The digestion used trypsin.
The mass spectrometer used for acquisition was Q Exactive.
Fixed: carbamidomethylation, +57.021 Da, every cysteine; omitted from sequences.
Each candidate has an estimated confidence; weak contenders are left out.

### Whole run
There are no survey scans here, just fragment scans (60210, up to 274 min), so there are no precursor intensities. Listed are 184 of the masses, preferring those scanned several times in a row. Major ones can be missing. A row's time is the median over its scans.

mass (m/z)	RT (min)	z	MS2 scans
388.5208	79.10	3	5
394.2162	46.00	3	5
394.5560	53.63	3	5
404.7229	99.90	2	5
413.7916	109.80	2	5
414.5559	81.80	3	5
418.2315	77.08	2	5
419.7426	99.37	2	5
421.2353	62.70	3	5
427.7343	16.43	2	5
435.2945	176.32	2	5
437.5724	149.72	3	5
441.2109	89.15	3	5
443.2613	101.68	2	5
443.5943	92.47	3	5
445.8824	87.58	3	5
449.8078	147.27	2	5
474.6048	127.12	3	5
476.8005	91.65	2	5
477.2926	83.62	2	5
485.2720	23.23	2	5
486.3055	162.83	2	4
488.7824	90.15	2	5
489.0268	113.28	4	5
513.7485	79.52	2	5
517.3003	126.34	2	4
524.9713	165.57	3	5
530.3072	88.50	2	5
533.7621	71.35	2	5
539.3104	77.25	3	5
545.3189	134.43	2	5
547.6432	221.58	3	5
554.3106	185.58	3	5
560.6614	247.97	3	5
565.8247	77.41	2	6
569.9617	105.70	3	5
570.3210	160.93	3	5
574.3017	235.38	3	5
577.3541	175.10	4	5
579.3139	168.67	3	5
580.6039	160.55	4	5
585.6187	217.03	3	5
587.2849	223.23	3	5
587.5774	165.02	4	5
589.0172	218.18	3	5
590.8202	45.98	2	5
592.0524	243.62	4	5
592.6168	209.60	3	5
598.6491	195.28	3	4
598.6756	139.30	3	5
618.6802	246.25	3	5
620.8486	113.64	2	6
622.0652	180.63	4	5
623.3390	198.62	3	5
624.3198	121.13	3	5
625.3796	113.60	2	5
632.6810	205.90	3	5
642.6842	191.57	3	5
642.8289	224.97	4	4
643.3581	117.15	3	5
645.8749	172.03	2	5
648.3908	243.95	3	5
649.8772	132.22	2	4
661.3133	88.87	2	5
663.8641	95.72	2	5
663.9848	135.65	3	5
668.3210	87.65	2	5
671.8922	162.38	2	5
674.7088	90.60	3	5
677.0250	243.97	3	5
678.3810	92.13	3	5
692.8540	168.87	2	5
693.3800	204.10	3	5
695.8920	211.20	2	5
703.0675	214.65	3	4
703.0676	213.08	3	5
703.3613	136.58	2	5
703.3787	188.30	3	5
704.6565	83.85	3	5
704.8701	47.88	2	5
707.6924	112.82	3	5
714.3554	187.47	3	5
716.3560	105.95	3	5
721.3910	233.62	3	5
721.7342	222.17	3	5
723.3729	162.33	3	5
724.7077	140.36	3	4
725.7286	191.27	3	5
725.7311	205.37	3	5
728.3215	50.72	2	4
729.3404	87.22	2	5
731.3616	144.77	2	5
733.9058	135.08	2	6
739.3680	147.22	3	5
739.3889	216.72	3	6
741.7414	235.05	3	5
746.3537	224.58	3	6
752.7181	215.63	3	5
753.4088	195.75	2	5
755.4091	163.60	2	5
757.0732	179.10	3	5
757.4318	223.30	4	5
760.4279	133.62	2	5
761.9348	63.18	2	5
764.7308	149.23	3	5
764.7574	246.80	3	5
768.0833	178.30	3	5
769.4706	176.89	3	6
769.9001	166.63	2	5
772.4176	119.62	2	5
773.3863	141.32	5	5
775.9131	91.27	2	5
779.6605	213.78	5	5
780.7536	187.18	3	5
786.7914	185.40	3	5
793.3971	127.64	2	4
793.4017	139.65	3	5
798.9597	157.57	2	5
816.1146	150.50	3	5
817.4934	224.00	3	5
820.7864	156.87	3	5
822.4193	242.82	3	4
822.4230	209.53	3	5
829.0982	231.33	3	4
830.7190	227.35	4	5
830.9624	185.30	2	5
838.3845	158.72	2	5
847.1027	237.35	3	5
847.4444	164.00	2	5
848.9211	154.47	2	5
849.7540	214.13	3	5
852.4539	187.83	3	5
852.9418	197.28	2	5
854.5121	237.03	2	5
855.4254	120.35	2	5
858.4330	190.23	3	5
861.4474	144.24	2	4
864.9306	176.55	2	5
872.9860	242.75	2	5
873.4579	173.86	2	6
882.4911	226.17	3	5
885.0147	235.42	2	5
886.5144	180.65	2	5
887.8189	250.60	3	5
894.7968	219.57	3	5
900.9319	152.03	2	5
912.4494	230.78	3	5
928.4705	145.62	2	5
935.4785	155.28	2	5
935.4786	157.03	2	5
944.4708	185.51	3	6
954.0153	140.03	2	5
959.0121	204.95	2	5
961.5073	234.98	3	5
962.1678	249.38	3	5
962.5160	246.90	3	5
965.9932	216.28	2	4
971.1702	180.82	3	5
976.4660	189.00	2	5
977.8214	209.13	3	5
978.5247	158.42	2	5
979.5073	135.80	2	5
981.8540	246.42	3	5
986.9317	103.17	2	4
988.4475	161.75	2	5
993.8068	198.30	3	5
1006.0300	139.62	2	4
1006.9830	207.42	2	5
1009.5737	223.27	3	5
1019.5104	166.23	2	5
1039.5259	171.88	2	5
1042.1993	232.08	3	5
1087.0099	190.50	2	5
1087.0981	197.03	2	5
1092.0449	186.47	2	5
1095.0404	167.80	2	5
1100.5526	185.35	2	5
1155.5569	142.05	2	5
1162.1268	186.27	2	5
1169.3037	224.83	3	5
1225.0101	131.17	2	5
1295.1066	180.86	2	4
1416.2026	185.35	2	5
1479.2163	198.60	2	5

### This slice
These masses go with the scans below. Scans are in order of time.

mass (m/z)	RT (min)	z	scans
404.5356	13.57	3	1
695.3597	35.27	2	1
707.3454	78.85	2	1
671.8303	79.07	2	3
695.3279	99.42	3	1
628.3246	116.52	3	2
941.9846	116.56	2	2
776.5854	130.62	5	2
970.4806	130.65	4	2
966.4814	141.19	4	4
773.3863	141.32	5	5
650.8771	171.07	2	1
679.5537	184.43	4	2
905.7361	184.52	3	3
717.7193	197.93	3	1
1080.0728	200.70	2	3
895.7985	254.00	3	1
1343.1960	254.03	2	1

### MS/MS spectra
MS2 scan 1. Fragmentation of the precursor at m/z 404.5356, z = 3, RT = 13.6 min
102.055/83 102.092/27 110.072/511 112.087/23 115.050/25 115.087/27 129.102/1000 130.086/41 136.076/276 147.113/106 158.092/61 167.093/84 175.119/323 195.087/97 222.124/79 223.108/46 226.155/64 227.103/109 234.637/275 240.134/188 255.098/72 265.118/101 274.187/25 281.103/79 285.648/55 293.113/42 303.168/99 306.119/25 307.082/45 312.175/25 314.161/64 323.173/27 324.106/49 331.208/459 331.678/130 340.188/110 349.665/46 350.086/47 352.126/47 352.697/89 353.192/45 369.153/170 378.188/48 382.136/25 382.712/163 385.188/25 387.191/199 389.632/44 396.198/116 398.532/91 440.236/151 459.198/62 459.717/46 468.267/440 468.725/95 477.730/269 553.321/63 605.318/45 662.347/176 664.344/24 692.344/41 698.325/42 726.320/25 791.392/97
First choice: EKYEGHHGVR (firm, 99%)
Ion assignments: 110.07 -> Imm-H; 331.21 -> y_3; 468.27 -> y_4; 175.12 -> y_1; 136.08 -> Imm-Y; 234.64 -> y_4++; 477.73 -> y_8++; 387.19 -> y_7-H2O++; 240.13 -> b_2-H2O; 662.35 -> y_6; 331.68 -> y_6++; 396.20 -> y_7++; 265.12 -> int(YE-CO); 303.17 -> y_5++; 195.09 -> int(GH); 791.39 -> y_7; 468.73 -> y_8-H2O++; 398.53 -> prec-H2O+++; 167.09 -> int(GH-CO); 102.06 -> a_1; 158.09 -> y_1-NH3; 293.11 -> int(YE); 726.32 -> b_6-H2O; 274.19 -> y_2; 112.09 -> Imm-R-NH3

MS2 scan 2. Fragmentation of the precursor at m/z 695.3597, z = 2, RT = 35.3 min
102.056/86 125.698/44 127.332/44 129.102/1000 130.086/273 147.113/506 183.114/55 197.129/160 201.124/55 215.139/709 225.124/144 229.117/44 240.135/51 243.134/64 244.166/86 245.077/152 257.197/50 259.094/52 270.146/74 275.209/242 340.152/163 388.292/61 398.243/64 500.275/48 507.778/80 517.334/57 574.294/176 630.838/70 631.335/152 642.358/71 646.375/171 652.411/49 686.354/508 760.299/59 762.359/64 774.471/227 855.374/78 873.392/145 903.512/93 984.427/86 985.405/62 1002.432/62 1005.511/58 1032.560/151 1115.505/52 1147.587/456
First choice: ELDEEKEELKK (firm, 99%)
Ion assignments: 129.10 -> y_1-H2O; 215.14 -> a_2; 686.35 -> prec-H2O++; 147.11 -> y_1; 1147.59 -> y_9; 130.09 -> y_1-NH3; 275.21 -> y_2; 774.47 -> y_6; 574.29 -> y_9++; 646.38 -> y_5; 340.15 -> b_3-H2O; 245.08 -> int(DE); 1032.56 -> y_8; 873.39 -> b_7; 225.12 -> b_2-H2O; 903.51 -> y_7; 984.43 -> b_8-H2O; 102.06 -> a_1; 507.78 -> y_8-H2O++; 855.37 -> b_7-H2O; 630.84 -> y_10++; 243.13 -> b_2; 985.41 -> b_8-NH3; 1002.43 -> b_8; 388.29 -> y_3; 517.33 -> y_4; 201.12 -> int(LD-CO); 1115.51 -> b_9; 259.09 -> int(EE); 257.20 -> y_2-H2O; 500.28 -> int(KEEL); 229.12 -> int(LD)

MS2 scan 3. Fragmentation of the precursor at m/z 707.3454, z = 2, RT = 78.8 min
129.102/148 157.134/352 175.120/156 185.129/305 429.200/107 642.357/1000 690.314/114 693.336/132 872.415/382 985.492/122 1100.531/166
First choice: LAEDIDDPELQR (firm, 99%)
Ion assignments: 642.36 -> y_5; 872.42 -> y_7; 157.13 -> a_2; 185.13 -> b_2; 1100.53 -> y_9; 175.12 -> y_1; 985.49 -> y_8; 429.20 -> b_4

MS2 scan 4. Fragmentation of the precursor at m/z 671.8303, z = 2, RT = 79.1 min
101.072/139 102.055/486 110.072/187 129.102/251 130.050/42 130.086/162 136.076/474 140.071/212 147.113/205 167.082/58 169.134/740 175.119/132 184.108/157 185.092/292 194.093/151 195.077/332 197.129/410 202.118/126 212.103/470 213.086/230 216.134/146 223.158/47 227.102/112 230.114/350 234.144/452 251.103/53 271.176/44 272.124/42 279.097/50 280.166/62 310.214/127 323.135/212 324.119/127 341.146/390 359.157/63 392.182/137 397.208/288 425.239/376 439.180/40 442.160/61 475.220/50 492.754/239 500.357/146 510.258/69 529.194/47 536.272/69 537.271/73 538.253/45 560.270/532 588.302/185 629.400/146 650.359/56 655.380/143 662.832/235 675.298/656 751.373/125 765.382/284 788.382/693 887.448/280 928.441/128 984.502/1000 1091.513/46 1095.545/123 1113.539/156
First choice: QTEPVIDYYSK (firm, 99%)
Ion assignments: 984.50 -> y_8; 169.13 -> int(PV-CO); 788.38 -> y_6; 675.30 -> y_5; 560.27 -> y_4; 102.06 -> Imm-E; 136.08 -> Imm-Y; 212.10 -> b_2-H2O; 234.14 -> y_2; 197.13 -> int(PV); 341.15 -> b_3-H2O; 425.24 -> int(PVID); 230.11 -> b_2; 397.21 -> y_3; 765.38 -> b_7-H2O; 887.45 -> y_7; 129.10 -> y_1-H2O; 492.75 -> y_8++; 662.83 -> prec-H2O++; 213.09 -> b_2-NH3; 147.11 -> y_1; 588.30 -> int(PVIDY); 130.09 -> y_1-NH3; 1113.54 -> y_9; 216.13 -> y_2-H2O; 101.07 -> a_1; 392.18 -> int(IDY); 928.44 -> b_8-H2O; 310.21 -> int(PVI); 202.12 -> a_2; 1095.55 -> y_9-H2O; 227.10 -> int(EP); 537.27 -> b_5-H2O; 359.16 -> b_3; 442.16 -> int(DYY); 251.10 -> int(YS); 279.10 -> int(DY); 529.19 -> int(DYYS); 1091.51 -> b_9-H2O; 538.25 -> b_5-NH3; 439.18 -> b_4-NH3

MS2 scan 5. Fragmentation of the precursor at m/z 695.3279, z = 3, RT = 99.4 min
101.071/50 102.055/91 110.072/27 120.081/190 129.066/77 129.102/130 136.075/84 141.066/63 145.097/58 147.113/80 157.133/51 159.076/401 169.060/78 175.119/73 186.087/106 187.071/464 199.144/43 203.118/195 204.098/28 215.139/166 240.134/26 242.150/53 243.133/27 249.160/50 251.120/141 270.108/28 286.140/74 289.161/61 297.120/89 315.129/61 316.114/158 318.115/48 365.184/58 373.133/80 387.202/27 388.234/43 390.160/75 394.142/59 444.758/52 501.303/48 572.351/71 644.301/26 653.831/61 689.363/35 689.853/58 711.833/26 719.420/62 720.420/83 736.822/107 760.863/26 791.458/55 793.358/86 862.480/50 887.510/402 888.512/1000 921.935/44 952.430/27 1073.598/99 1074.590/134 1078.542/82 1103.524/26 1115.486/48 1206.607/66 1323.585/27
First choice: FMDAVVVEDENTGKECIK (speculative, 35%)
Ion assignments: 120.08 -> Imm-F; 251.12 -> a_2; 129.10 -> y_1-H2O; 102.06 -> Imm-E; 147.11 -> y_1; 394.14 -> b_3; 760.86 -> y_13++

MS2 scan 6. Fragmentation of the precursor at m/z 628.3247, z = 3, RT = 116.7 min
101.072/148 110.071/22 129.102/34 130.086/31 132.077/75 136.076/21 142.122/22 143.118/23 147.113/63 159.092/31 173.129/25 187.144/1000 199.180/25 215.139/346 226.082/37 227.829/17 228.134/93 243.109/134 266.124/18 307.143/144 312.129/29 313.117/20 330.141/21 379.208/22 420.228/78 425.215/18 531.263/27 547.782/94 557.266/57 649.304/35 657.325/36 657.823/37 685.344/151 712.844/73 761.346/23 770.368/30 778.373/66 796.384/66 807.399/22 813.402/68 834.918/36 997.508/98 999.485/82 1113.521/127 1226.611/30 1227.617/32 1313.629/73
First choice: TLINQSLNWQHQLCK (firm, 99%)
Ion assignments: 187.14 -> a_2; 215.14 -> b_2; 685.34 -> y_5; 101.07 -> Imm-Q; 307.14 -> y_2; 243.11 -> int(NQ); 1113.52 -> y_8; 228.13 -> int(IN); 999.49 -> y_7; 420.23 -> y_3; 712.84 -> y_11-NH3++; 1313.63 -> y_10; 813.40 -> y_6; 778.37 -> y_12++; 796.38 -> y_6-NH3; 147.11 -> y_1; 557.27 -> y_8++; 657.82 -> y_10++ iso1; 834.92 -> y_13++; 657.33 -> y_10++; 129.10 -> y_1-H2O; 1227.62 -> y_9 iso1; 159.09 -> Imm-W; 130.09 -> y_1-NH3; 1226.61 -> y_9; 312.13 -> int(NQS-H2O); 531.26 -> y_4-NH3; 379.21 -> int(HQL); 110.07 -> Imm-H; 330.14 -> int(NQS); 266.12 -> int(QH)

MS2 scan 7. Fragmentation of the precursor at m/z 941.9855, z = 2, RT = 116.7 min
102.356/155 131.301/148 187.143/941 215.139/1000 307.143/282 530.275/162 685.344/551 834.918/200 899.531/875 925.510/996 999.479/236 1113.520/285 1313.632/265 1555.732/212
The same neutral mass as scan 6, at another charge and at about the same time. Shared peaks include scan 6's b_2, y_2, y_5, y_7, y_8, y_10 and y_13++.
First choice: TLINQSLNWQHQLCK (firm, 99%)
Ion assignments: 215.14 -> b_2; 187.14 -> a_2; 685.34 -> y_5; 1113.52 -> y_8; 307.14 -> y_2; 1313.63 -> y_10; 999.48 -> y_7; 1555.73 -> y_12; 834.92 -> y_13++; 530.28 -> y_4-H2O

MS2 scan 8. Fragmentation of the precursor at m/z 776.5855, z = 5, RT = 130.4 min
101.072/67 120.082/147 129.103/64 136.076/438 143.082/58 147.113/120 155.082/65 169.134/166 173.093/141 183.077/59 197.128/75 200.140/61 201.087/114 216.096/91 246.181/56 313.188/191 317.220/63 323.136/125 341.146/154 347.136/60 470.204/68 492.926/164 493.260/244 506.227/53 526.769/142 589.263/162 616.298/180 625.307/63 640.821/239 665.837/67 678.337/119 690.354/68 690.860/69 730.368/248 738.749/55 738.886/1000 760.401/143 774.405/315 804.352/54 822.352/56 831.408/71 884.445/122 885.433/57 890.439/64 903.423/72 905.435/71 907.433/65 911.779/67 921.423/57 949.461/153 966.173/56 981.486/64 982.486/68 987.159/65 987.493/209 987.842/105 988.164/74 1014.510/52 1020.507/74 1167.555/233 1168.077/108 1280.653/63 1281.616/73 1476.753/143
First choice: EAASFTSQVIIM[Oxidation]NHPGQIGNGYAPVLDCHTSHIAVK (good, 85%)
Ion assignments: 738.89 -> y_13++; 136.08 -> Imm-Y; 774.41 -> y_14++; 730.37 -> y_13-NH3++; 493.26 -> y_13+++ iso1; 640.82 -> y_11++; 1167.56 -> y_10; 169.13 -> int(PV-CO); 492.93 -> y_13+++; 589.26 -> b_6-H2O; 341.15 -> b_4-H2O; 120.08 -> Imm-F; 1476.75 -> y_13; 526.77 -> y_9++; 173.09 -> a_2; 884.45 -> y_16++; 147.11 -> y_1; 201.09 -> b_2; 216.10 -> int(SQ); 197.13 -> int(PV); 903.42 -> b_9-H2O; 905.44 -> b_17-H2O++; 690.86 -> y_12++ iso1; 690.35 -> y_12++; 101.07 -> Imm-Q; 155.08 -> int(PG); 129.10 -> y_1-H2O; 1280.65 -> y_11; 317.22 -> y_3; 183.08 -> b_2-H2O; 143.08 -> int(AA); 921.42 -> b_9; 246.18 -> y_2; 822.35 -> b_8; 804.35 -> b_8-H2O; 506.23 -> b_5

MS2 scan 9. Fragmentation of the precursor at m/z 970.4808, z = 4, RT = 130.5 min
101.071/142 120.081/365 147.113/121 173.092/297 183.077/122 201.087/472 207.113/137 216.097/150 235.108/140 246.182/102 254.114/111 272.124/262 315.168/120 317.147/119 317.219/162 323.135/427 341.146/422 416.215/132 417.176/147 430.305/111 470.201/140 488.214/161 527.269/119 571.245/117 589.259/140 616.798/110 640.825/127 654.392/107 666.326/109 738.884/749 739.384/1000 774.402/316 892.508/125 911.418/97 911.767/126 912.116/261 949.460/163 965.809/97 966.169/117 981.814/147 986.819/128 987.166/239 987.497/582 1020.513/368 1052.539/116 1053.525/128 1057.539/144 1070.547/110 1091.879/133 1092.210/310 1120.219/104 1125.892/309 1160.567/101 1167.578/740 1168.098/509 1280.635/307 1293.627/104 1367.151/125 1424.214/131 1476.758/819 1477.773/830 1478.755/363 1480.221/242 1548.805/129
The same neutral mass as scan 8, at another charge and at about the same time. Recurring here: scan 8's y_2, y_3, y_10, y_11, y_11++, y_13, y_13++ and y_14++.
First choice: EAASFTSQVIIM[Oxidation]NHPGQIGNGYAPVLDCHTSHIAVK (good, 85%)
Ion assignments: 739.38 -> y_13++ iso1; 1477.77 -> y_13 iso1; 1476.76 -> y_13; 738.88 -> y_13++; 1167.58 -> y_10; 201.09 -> b_2; 341.15 -> b_4-H2O; 120.08 -> Imm-F; 774.40 -> y_14++; 1280.64 -> y_11; 173.09 -> a_2; 272.12 -> b_3; 317.22 -> y_3; 488.21 -> b_5-H2O; 216.10 -> int(SQ); 101.07 -> Imm-Q; 235.11 -> int(SF); 589.26 -> b_6-H2O; 207.11 -> int(SF-CO); 416.22 -> int(TSQV); 986.82 -> y_27+++; 640.83 -> y_11++; 892.51 -> y_8; 183.08 -> b_2-H2O; 147.11 -> y_1; 315.17 -> int(SQV); 317.15 -> int(TSQ); 1052.54 -> y_9; 254.11 -> b_3-H2O; 430.31 -> y_4; 654.39 -> y_6; 246.18 -> y_2

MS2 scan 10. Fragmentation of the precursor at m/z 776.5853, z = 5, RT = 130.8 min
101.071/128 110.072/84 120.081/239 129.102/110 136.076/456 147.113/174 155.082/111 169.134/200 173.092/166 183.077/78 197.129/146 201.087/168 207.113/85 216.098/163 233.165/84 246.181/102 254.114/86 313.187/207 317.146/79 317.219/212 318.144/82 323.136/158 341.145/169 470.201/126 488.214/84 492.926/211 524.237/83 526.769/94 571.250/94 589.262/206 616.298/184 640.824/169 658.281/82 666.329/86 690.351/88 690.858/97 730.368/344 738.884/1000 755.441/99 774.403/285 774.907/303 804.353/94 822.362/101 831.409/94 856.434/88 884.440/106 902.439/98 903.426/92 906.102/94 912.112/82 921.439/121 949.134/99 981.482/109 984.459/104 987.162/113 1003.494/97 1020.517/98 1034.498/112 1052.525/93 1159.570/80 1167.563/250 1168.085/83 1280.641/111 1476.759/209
Same precursor as scan 8 and at about the same time. Shared peaks include that scan's y_11, y_11++, y_12++, y_13, y_13++, y_13+++, y_14++ and y_16++.
First choice: EAASFTSQVIIM[Oxidation]NHPGQIGNGYAPVLDCHTSHIAVK (good, 85%)
Ion assignments: 738.88 -> y_13++; 136.08 -> Imm-Y; 730.37 -> y_13-NH3++; 774.91 -> y_14++ iso1; 774.40 -> y_14++; 1167.56 -> y_10; 120.08 -> Imm-F; 317.22 -> y_3; 492.93 -> y_13+++; 1476.76 -> y_13; 589.26 -> b_6-H2O; 169.13 -> int(PV-CO); 147.11 -> y_1; 341.15 -> b_4-H2O; 640.82 -> y_11++; 201.09 -> b_2; 173.09 -> a_2; 216.10 -> int(SQ); 197.13 -> int(PV); 101.07 -> Imm-Q; 921.44 -> b_9; 1280.64 -> y_11; 155.08 -> int(PG); 129.10 -> y_1-H2O; 884.44 -> y_16++; 246.18 -> y_2; 822.36 -> b_8; 755.44 -> y_7; 949.13 -> y_26+++; 690.86 -> y_12++ iso1; 526.77 -> y_9++; 804.35 -> b_8-H2O; 1052.53 -> y_9; 903.43 -> b_9-H2O; 690.35 -> y_12++; 254.11 -> b_3-H2O; 488.21 -> b_5-H2O; 110.07 -> Imm-H; 317.15 -> int(TSQ); 183.08 -> b_2-H2O

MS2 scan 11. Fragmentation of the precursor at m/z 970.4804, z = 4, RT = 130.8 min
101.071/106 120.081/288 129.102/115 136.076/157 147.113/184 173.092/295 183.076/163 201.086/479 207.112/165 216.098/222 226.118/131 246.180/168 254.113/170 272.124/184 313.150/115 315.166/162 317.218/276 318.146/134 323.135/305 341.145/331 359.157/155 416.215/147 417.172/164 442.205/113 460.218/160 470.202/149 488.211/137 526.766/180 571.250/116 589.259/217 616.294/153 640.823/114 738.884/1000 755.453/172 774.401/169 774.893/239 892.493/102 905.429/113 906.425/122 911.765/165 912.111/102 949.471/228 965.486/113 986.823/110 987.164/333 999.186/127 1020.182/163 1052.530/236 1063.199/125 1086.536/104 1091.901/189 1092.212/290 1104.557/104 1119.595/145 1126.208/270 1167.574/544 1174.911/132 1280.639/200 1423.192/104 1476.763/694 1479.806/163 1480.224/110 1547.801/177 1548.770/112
The same neutral mass as scan 8, at another charge and at about the same time. The peaks in common include scan 8's y_2, y_3, y_9++, y_11, y_11++, y_13, y_13++ and y_14++.
First choice: EAASFTSQVIIM[Oxidation]NHPGQIGNGYAPVLDCHTSHIAVK (good, 85%)
Ion assignments: 738.88 -> y_13++; 1476.76 -> y_13; 201.09 -> b_2; 987.16 -> y_27+++ iso1; 341.15 -> b_4-H2O; 173.09 -> a_2; 120.08 -> Imm-F; 317.22 -> y_3; 1052.53 -> y_9; 216.10 -> int(SQ); 589.26 -> b_6-H2O; 1280.64 -> y_11; 147.11 -> y_1; 272.12 -> b_3; 526.77 -> y_9++; 1547.80 -> y_14; 254.11 -> b_3-H2O; 774.40 -> y_14++; 246.18 -> y_2; 183.08 -> b_2-H2O; 315.17 -> int(SQV); 136.08 -> Imm-Y; 359.16 -> b_4; 416.22 -> int(TSQV); 488.21 -> b_5-H2O; 129.10 -> y_1-H2O; 640.82 -> y_11++; 905.43 -> b_17-H2O++; 986.82 -> y_27+++; 101.07 -> Imm-Q; 1423.19 -> y_26++; 892.49 -> y_8

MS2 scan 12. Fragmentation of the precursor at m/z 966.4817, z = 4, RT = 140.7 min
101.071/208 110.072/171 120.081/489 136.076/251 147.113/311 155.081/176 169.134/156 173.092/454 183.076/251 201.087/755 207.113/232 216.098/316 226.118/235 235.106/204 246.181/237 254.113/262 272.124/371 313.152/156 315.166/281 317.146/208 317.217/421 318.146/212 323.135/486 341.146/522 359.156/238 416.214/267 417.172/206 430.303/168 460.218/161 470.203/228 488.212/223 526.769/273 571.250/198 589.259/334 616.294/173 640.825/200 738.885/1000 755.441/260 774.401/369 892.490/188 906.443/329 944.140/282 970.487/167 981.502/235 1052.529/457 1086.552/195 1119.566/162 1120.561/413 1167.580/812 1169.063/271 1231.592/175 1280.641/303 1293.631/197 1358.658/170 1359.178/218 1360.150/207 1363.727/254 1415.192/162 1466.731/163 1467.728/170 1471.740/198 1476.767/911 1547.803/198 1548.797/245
Against scan 10, this peptide measures about 15.99 Da lighter. Recurring here: scan 10's y_7, y_9, y_9++, y_11, y_11++, y_13, y_13++ and y_14++.
First choice: EAASFTSQVIIMNHPGQIGNGYAPVLDCHTSHIAVK (firm, 99%)
Ion assignments: 738.89 -> y_13++; 1476.77 -> y_13; 201.09 -> b_2; 341.15 -> b_4-H2O; 120.08 -> Imm-F; 1052.53 -> y_9; 173.09 -> a_2; 317.22 -> y_3; 272.12 -> b_3; 774.40 -> y_14++; 589.26 -> b_6-H2O; 906.44 -> b_17++; 216.10 -> int(SQ); 147.11 -> y_1; 1280.64 -> y_11; 315.17 -> int(SQV); 526.77 -> y_9++; 416.21 -> int(TSQV); 254.11 -> b_3-H2O; 755.44 -> y_7; 136.08 -> Imm-Y; 183.08 -> b_2-H2O; 1548.80 -> y_14 iso1; 359.16 -> b_4; 246.18 -> y_2; 981.50 -> y_27+++; 207.11 -> int(SF-CO); 488.21 -> b_5-H2O; 317.15 -> int(TSQ); 101.07 -> Imm-Q; 235.11 -> int(SF); 640.83 -> y_11++; 1471.74 -> y_27++; 1547.80 -> y_14; 155.08 -> int(PG); 110.07 -> Imm-H; 1358.66 -> y_25++; 430.30 -> y_4; 1415.19 -> y_26++

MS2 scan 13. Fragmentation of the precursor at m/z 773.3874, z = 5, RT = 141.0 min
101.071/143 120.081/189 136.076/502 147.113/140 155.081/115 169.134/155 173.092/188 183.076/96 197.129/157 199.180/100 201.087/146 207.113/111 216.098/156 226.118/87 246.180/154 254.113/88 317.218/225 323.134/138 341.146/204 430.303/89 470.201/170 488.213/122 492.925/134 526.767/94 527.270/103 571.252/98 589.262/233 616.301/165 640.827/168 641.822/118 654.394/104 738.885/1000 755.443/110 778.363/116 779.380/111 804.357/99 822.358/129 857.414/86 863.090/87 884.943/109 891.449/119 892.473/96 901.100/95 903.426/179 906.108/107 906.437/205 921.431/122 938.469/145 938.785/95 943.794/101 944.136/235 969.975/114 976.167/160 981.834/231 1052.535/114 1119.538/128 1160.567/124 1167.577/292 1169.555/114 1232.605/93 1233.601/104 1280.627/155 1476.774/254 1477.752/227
Same neutral mass as scan 12, at another charge and at about the same time. Shared peaks include that scan's y_4, y_7, y_9, y_9++, y_11, y_11++, y_13 and y_13++.
First choice: EAASFTSQVIIMNHPGQIGNGYAPVLDCHTSHIAVK (good, 90%)
Ion assignments: 738.89 -> y_13++; 136.08 -> Imm-Y; 1167.58 -> y_10; 1476.77 -> y_13; 944.14 -> y_26+++ iso1; 589.26 -> b_6-H2O; 317.22 -> y_3; 906.44 -> b_17++; 341.15 -> b_4-H2O; 120.08 -> Imm-F; 173.09 -> a_2; 903.43 -> b_9-H2O; 640.83 -> y_11++; 197.13 -> int(PV); 216.10 -> int(SQ); 169.13 -> int(PV-CO); 1280.63 -> y_11; 246.18 -> y_2; 201.09 -> b_2; 101.07 -> Imm-Q; 147.11 -> y_1; 492.93 -> y_13+++; 822.36 -> b_8; 921.43 -> b_9; 488.21 -> b_5-H2O; 155.08 -> int(PG); 1052.54 -> y_9; 969.98 -> y_18++; 755.44 -> y_7; 906.11 -> y_25+++; 1233.60 -> b_24-H2O++; 654.39 -> y_6; 527.27 -> y_9++ iso1; 943.79 -> y_26+++; 804.36 -> b_8-H2O; 183.08 -> b_2-H2O; 526.77 -> y_9++; 430.30 -> y_4; 254.11 -> b_3-H2O

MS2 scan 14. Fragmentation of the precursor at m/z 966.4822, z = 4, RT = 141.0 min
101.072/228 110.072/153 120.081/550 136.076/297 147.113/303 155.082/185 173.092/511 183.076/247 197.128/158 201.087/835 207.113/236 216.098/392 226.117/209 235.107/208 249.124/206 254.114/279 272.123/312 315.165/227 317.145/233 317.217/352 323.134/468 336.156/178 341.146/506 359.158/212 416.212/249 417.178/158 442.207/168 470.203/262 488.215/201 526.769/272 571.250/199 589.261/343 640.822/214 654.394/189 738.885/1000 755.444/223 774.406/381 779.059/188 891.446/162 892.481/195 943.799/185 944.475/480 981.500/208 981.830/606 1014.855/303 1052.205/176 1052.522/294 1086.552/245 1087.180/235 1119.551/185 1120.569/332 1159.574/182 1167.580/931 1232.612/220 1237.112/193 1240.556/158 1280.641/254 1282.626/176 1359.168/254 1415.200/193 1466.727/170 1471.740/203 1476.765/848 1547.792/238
The same neutral mass as scan 13, at another charge and at about the same time. Recurring here: scan 13's y_7, y_9, y_9++, y_11, y_11++, y_13, y_13++ and y_26+++.
First choice: EAASFTSQVIIMNHPGQIGNGYAPVLDCHTSHIAVK (good, 90%)
Ion assignments: 738.89 -> y_13++; 1476.77 -> y_13; 201.09 -> b_2; 981.83 -> y_27+++ iso1; 120.08 -> Imm-F; 173.09 -> a_2; 341.15 -> b_4-H2O; 216.10 -> int(SQ); 774.41 -> y_14++; 317.22 -> y_3; 589.26 -> b_6-H2O; 272.12 -> b_3; 147.11 -> y_1; 136.08 -> Imm-Y; 1052.52 -> y_9; 254.11 -> b_3-H2O; 526.77 -> y_9++; 1280.64 -> y_11; 416.21 -> int(TSQV); 183.08 -> b_2-H2O; 1547.79 -> y_14; 207.11 -> int(SF-CO); 317.15 -> int(TSQ); 101.07 -> Imm-Q; 315.17 -> int(SQV); 755.44 -> y_7; 640.82 -> y_11++; 359.16 -> b_4; 981.50 -> y_27+++; 235.11 -> int(SF); 249.12 -> int(FT); 1471.74 -> y_27++; 488.22 -> b_5-H2O; 1415.20 -> y_26++; 654.39 -> y_6; 155.08 -> int(PG); 943.80 -> y_26+++; 336.16 -> int(SFT); 197.13 -> int(PV); 110.07 -> Imm-H

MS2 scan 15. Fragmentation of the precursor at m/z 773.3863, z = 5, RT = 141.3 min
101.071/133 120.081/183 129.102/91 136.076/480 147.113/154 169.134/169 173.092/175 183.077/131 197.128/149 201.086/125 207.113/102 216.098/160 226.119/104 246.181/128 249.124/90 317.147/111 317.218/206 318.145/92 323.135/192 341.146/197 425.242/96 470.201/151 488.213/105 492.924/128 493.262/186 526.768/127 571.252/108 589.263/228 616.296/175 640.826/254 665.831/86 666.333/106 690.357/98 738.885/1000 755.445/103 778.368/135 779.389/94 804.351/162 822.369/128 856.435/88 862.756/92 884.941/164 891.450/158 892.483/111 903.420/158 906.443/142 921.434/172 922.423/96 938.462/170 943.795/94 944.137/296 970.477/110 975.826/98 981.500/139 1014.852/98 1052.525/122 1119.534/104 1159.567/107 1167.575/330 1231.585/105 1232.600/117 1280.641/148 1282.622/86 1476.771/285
The same neutral mass as scan 12, at another charge. The peaks in common include scan 12's y_7, y_9, y_9++, y_11, y_11++, y_13, y_13++ and y_27+++.
First choice: EAASFTSQVIIMNHPGQIGNGYAPVLDCHTSHIAVK (good, 90%)
Ion assignments: 738.89 -> y_13++; 136.08 -> Imm-Y; 1167.58 -> y_10; 944.14 -> y_26+++ iso1; 1476.77 -> y_13; 640.83 -> y_11++; 589.26 -> b_6-H2O; 317.22 -> y_3; 341.15 -> b_4-H2O; 493.26 -> y_13+++ iso1; 120.08 -> Imm-F; 173.09 -> a_2; 921.43 -> b_9; 169.13 -> int(PV-CO); 804.35 -> b_8-H2O; 216.10 -> int(SQ); 903.42 -> b_9-H2O; 147.11 -> y_1; 197.13 -> int(PV); 1280.64 -> y_11; 906.44 -> b_17++; 981.50 -> y_27+++; 101.07 -> Imm-Q; 183.08 -> b_2-H2O; 822.37 -> b_8; 492.92 -> y_13+++; 246.18 -> y_2; 526.77 -> y_9++; 201.09 -> b_2; 1052.53 -> y_9; 892.48 -> y_8; 317.15 -> int(TSQ); 488.21 -> b_5-H2O; 755.45 -> y_7; 690.36 -> y_12++; 425.24 -> int(PVLD); 943.80 -> y_26+++; 129.10 -> y_1-H2O; 249.12 -> int(FT)

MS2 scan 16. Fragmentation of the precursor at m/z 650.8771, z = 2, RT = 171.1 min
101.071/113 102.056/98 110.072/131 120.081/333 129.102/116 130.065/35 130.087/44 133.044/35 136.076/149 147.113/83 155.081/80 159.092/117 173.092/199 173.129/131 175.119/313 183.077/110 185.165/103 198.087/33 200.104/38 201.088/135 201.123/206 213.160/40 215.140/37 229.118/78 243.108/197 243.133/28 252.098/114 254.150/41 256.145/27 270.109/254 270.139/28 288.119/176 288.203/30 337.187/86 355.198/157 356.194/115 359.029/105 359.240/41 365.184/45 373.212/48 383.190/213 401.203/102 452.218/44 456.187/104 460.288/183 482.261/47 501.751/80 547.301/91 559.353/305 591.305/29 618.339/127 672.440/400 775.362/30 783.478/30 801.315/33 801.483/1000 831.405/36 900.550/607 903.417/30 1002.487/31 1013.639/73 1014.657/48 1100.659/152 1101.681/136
First choice: unassigned

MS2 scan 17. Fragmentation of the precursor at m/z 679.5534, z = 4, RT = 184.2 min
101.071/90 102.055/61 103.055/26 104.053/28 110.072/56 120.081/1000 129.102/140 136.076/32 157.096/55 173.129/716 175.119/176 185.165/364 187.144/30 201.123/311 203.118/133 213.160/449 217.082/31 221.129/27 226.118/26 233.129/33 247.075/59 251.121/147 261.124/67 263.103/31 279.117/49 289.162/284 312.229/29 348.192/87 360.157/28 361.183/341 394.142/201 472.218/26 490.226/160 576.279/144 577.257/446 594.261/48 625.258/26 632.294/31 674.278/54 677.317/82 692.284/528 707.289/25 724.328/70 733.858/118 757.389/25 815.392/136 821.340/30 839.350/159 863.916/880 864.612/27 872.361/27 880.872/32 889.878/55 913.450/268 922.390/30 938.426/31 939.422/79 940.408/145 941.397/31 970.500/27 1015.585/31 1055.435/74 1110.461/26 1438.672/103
First choice: TVFMDMLVEQTHEVDTFDSEGER (firm, 99%)
Ion assignments: 120.08 -> Imm-F; 173.13 -> a_2; 692.28 -> y_6; 213.16 -> int(LV); 577.26 -> y_5; 185.17 -> int(LV-CO); 361.18 -> y_3; 201.12 -> b_2; 394.14 -> int(FMD); 175.12 -> y_1; 490.23 -> y_4; 839.35 -> y_7; 251.12 -> int(FM-CO); 940.41 -> y_8; 101.07 -> Imm-Q; 348.19 -> b_3; 1055.44 -> y_9; 102.06 -> Imm-E; 247.08 -> int(MD); 110.07 -> Imm-H; 889.88 -> y_15++; 674.28 -> y_6-H2O; 279.12 -> int(FM); 594.26 -> b_5; 880.87 -> y_15-H2O++; 263.10 -> int(FD); 217.08 -> int(DT); 821.34 -> y_7-H2O; 922.39 -> y_8-H2O; 104.05 -> Imm-M; 360.16 -> int(DML); 472.22 -> y_4-H2O; 707.29 -> b_6-H2O

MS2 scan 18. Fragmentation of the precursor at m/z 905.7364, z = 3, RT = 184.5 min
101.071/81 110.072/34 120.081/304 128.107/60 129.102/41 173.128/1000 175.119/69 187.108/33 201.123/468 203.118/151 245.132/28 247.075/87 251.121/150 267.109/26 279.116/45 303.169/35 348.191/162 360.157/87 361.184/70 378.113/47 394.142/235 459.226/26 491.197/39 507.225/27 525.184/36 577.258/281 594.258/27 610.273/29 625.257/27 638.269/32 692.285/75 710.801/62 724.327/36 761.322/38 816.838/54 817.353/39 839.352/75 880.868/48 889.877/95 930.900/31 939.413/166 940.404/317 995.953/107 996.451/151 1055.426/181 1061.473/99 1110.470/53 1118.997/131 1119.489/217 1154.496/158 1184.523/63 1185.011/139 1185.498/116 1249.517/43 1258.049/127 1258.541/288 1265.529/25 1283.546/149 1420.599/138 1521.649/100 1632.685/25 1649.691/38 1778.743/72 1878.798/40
The same neutral mass as scan 17, in a different charge state and at about the same time. Shared peaks include that scan's y_1, y_3, y_5, y_6, y_7, y_8, y_9 and y_15++.
First choice: TVFMDMLVEQTHEVDTFDSEGER (firm, 99%)
Ion assignments: 173.13 -> a_2; 201.12 -> b_2; 940.40 -> y_8; 120.08 -> Imm-F; 1258.54 -> y_21++ iso1; 577.26 -> y_5; 394.14 -> int(FMD); 1055.43 -> y_9; 939.41 -> y_16++; 348.19 -> b_3; 1154.50 -> y_10; 996.45 -> y_17++ iso1; 251.12 -> int(FM-CO); 1283.55 -> y_11; 1420.60 -> y_12; 1119.00 -> y_19++; 1258.05 -> y_21++; 995.95 -> y_17++; 1521.65 -> y_13; 1061.47 -> y_18++; 889.88 -> y_15++; 360.16 -> int(DML); 247.08 -> int(MD); 101.07 -> Imm-Q; 839.35 -> y_7; 692.29 -> y_6; 1778.74 -> y_15; 361.18 -> y_3; 175.12 -> y_1; 710.80 -> y_12++; 816.84 -> y_14-NH3++; 1110.47 -> y_19-NH3++; 880.87 -> y_15-H2O++; 378.11 -> int(MDM); 279.12 -> int(FM); 1249.52 -> y_21-NH3++; 491.20 -> int(MDML); 1649.69 -> y_14; 761.32 -> y_13++; 525.18 -> int(FMDM); 110.07 -> Imm-H; 930.90 -> y_16-NH3++; 245.13 -> int(ML); 594.26 -> b_5; 459.23 -> int(DMLV); 267.11 -> int(HE); 1265.53 -> y_11-H2O; 1632.69 -> y_14-NH3

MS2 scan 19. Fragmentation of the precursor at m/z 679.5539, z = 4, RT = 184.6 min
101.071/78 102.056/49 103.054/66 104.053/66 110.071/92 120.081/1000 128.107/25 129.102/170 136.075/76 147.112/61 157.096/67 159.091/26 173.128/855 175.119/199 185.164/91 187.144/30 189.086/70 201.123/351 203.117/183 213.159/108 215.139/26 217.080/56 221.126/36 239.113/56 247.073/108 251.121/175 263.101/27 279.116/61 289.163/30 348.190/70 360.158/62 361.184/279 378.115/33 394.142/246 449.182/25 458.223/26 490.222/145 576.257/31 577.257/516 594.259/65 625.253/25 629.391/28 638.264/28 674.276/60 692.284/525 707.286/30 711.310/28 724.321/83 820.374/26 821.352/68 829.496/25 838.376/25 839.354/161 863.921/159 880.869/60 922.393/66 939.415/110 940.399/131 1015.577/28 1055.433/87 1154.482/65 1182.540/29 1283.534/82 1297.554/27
Same neutral mass as scan 18, in a different charge state and at about the same time. The peaks in common include scan 18's y_5, y_6, y_7, y_8, y_9, y_10, y_11 and y_16++.
First choice: TVFMDMLVEQTHEVDTFDSEGER (firm, 99%)
Ion assignments: 120.08 -> Imm-F; 173.13 -> a_2; 692.28 -> y_6; 577.26 -> y_5; 201.12 -> b_2; 361.18 -> y_3; 394.14 -> int(FMD); 175.12 -> y_1; 251.12 -> int(FM-CO); 839.35 -> y_7; 490.22 -> y_4; 940.40 -> y_8; 939.42 -> y_16++; 247.07 -> int(MD); 213.16 -> int(LV); 110.07 -> Imm-H; 185.16 -> int(LV-CO); 1055.43 -> y_9; 1283.53 -> y_11; 101.07 -> Imm-Q; 189.09 -> int(DT-CO); 348.19 -> b_3; 821.35 -> y_7-H2O; 104.05 -> Imm-M; 922.39 -> y_8-H2O; 594.26 -> b_5; 1154.48 -> y_10; 360.16 -> int(DML); 279.12 -> int(FM); 880.87 -> y_15-H2O++; 674.28 -> y_6-H2O; 239.11 -> int(TH); 217.08 -> int(DT); 102.06 -> Imm-E; 378.12 -> int(MDM); 576.26 -> b_5-H2O; 707.29 -> b_6-H2O; 263.10 -> int(FD); 820.37 -> b_7-H2O; 458.22 -> int(VEQT); 838.38 -> b_7

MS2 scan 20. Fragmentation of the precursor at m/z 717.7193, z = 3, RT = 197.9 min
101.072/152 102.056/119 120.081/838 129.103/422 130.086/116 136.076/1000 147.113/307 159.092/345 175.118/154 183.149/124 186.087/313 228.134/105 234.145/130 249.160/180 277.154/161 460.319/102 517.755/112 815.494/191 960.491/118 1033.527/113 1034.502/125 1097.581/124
First choice: unidentified

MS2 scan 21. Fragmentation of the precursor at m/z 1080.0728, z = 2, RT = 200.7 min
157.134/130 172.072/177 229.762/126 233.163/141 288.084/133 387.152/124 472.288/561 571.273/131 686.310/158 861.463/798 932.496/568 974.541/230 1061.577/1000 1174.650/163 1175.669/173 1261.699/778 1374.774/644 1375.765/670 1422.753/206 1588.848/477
First choice: AIDDGVDVLSLSLGGGAFPLSR (good, 90%)
Ion assignments: 1061.58 -> y_11; 861.46 -> y_9; 1261.70 -> y_13; 1374.77 -> y_14; 472.29 -> y_4; 1588.85 -> y_16; 974.54 -> y_10; 172.07 -> int(GGG); 1174.65 -> y_12; 686.31 -> b_7; 288.08 -> int(DDG); 571.27 -> b_6; 157.13 -> a_2; 387.15 -> int(DDGV)

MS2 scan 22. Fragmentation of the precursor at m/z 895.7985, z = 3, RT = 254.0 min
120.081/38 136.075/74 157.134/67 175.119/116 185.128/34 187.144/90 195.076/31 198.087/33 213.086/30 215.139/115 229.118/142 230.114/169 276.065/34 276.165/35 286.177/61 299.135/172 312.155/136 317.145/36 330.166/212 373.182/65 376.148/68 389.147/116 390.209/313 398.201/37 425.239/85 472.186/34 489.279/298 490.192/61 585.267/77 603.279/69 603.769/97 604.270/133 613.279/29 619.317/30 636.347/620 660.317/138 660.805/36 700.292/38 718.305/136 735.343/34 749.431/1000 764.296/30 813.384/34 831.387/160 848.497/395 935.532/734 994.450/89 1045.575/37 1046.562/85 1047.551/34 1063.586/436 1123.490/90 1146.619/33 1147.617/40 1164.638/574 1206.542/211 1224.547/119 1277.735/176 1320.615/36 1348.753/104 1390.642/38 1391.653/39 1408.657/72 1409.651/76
First choice: LDTLCDLYETLAITQSVIFVNTR (firm, 99%)
Ion assignments: 749.43 -> y_6; 935.53 -> y_8; 636.35 -> y_5; 1164.64 -> y_10; 1063.59 -> y_9; 848.50 -> y_7; 390.21 -> y_3; 489.28 -> y_4; 330.17 -> b_3; 1206.54 -> b_10-H2O; 1277.74 -> y_11; 299.14 -> int(TQS-H2O); 230.11 -> int(TQ); 831.39 -> b_7; 229.12 -> b_2; 718.31 -> b_6; 312.16 -> b_3-H2O; 1224.55 -> b_10; 389.15 -> int(LCD); 175.12 -> y_1; 215.14 -> int(TL); 1348.75 -> y_12; 1123.49 -> b_9; 187.14 -> int(TL-CO); 994.45 -> b_8; 1046.56 -> y_9-NH3; 425.24 -> b_4-H2O; 585.27 -> b_5-H2O; 1409.65 -> b_12 iso1; 136.08 -> Imm-Y; 1408.66 -> b_12; 603.28 -> b_5; 157.13 -> int(LA-CO); 373.18 -> y_3-NH3; 490.19 -> int(DTLC); 286.18 -> int(TLA); 1147.62 -> y_10-NH3; 1391.65 -> b_12-H2O iso1; 1390.64 -> b_12-H2O; 700.29 -> b_6-H2O; 120.08 -> Imm-F; 1045.58 -> y_9-H2O; 317.15 -> int(TQS); 276.17 -> y_2; 813.38 -> b_7-H2O; 185.13 -> int(LA); 276.07 -> int(CD); 1146.62 -> y_10-H2O; 619.32 -> y_5-NH3

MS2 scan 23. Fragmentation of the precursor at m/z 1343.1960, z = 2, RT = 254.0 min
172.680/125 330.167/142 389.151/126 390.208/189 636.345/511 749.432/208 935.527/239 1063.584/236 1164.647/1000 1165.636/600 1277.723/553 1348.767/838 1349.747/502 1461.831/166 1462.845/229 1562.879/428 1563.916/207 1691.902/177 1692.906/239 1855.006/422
Same neutral mass as scan 22, in a different charge state and at about the same time. The peaks in common include scan 22's y_3, y_5, y_6, y_8, y_9, y_10, y_11 and y_12.
First choice: LDTLCDLYETLAITQSVIFVNTR (firm, 99%)
Ion assignments: 1164.65 -> y_10; 1348.77 -> y_12; 1277.72 -> y_11; 636.35 -> y_5; 1562.88 -> y_14; 1855.01 -> y_16; 1692.91 -> y_15 iso1; 935.53 -> y_8; 1063.58 -> y_9; 1462.85 -> y_13 iso1; 749.43 -> y_6; 390.21 -> y_3; 1691.90 -> y_15; 1461.83 -> y_13; 330.17 -> b_3; 389.15 -> int(LCD)

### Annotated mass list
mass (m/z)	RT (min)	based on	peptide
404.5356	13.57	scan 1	EKYEGHHGVR
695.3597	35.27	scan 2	ELDEEKEELKK
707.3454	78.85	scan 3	LAEDIDDPELQR
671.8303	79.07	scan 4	QTEPVIDYYSK
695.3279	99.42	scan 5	FMDAVVVEDENTGKECIK (only a guess)
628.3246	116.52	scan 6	TLINQSLNWQHQLCK
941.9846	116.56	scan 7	TLINQSLNWQHQLCK
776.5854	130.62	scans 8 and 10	EAASFTSQVIIM[Oxidation]NHPGQIGNGYAPVLDCHTSHIAVK
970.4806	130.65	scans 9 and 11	EAASFTSQVIIM[Oxidation]NHPGQIGNGYAPVLDCHTSHIAVK
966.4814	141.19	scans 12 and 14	EAASFTSQVIIMNHPGQIGNGYAPVLDCHTSHIAVK
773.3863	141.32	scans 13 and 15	EAASFTSQVIIMNHPGQIGNGYAPVLDCHTSHIAVK
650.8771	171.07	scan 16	not assigned
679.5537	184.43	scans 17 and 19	TVFMDMLVEQTHEVDTFDSEGER
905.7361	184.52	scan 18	TVFMDMLVEQTHEVDTFDSEGER
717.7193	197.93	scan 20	not assigned
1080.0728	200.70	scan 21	AIDDGVDVLSLSLGGGAFPLSR
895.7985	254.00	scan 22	LDTLCDLYETLAITQSVIFVNTR
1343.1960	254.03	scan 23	LDTLCDLYETLAITQSVIFVNTR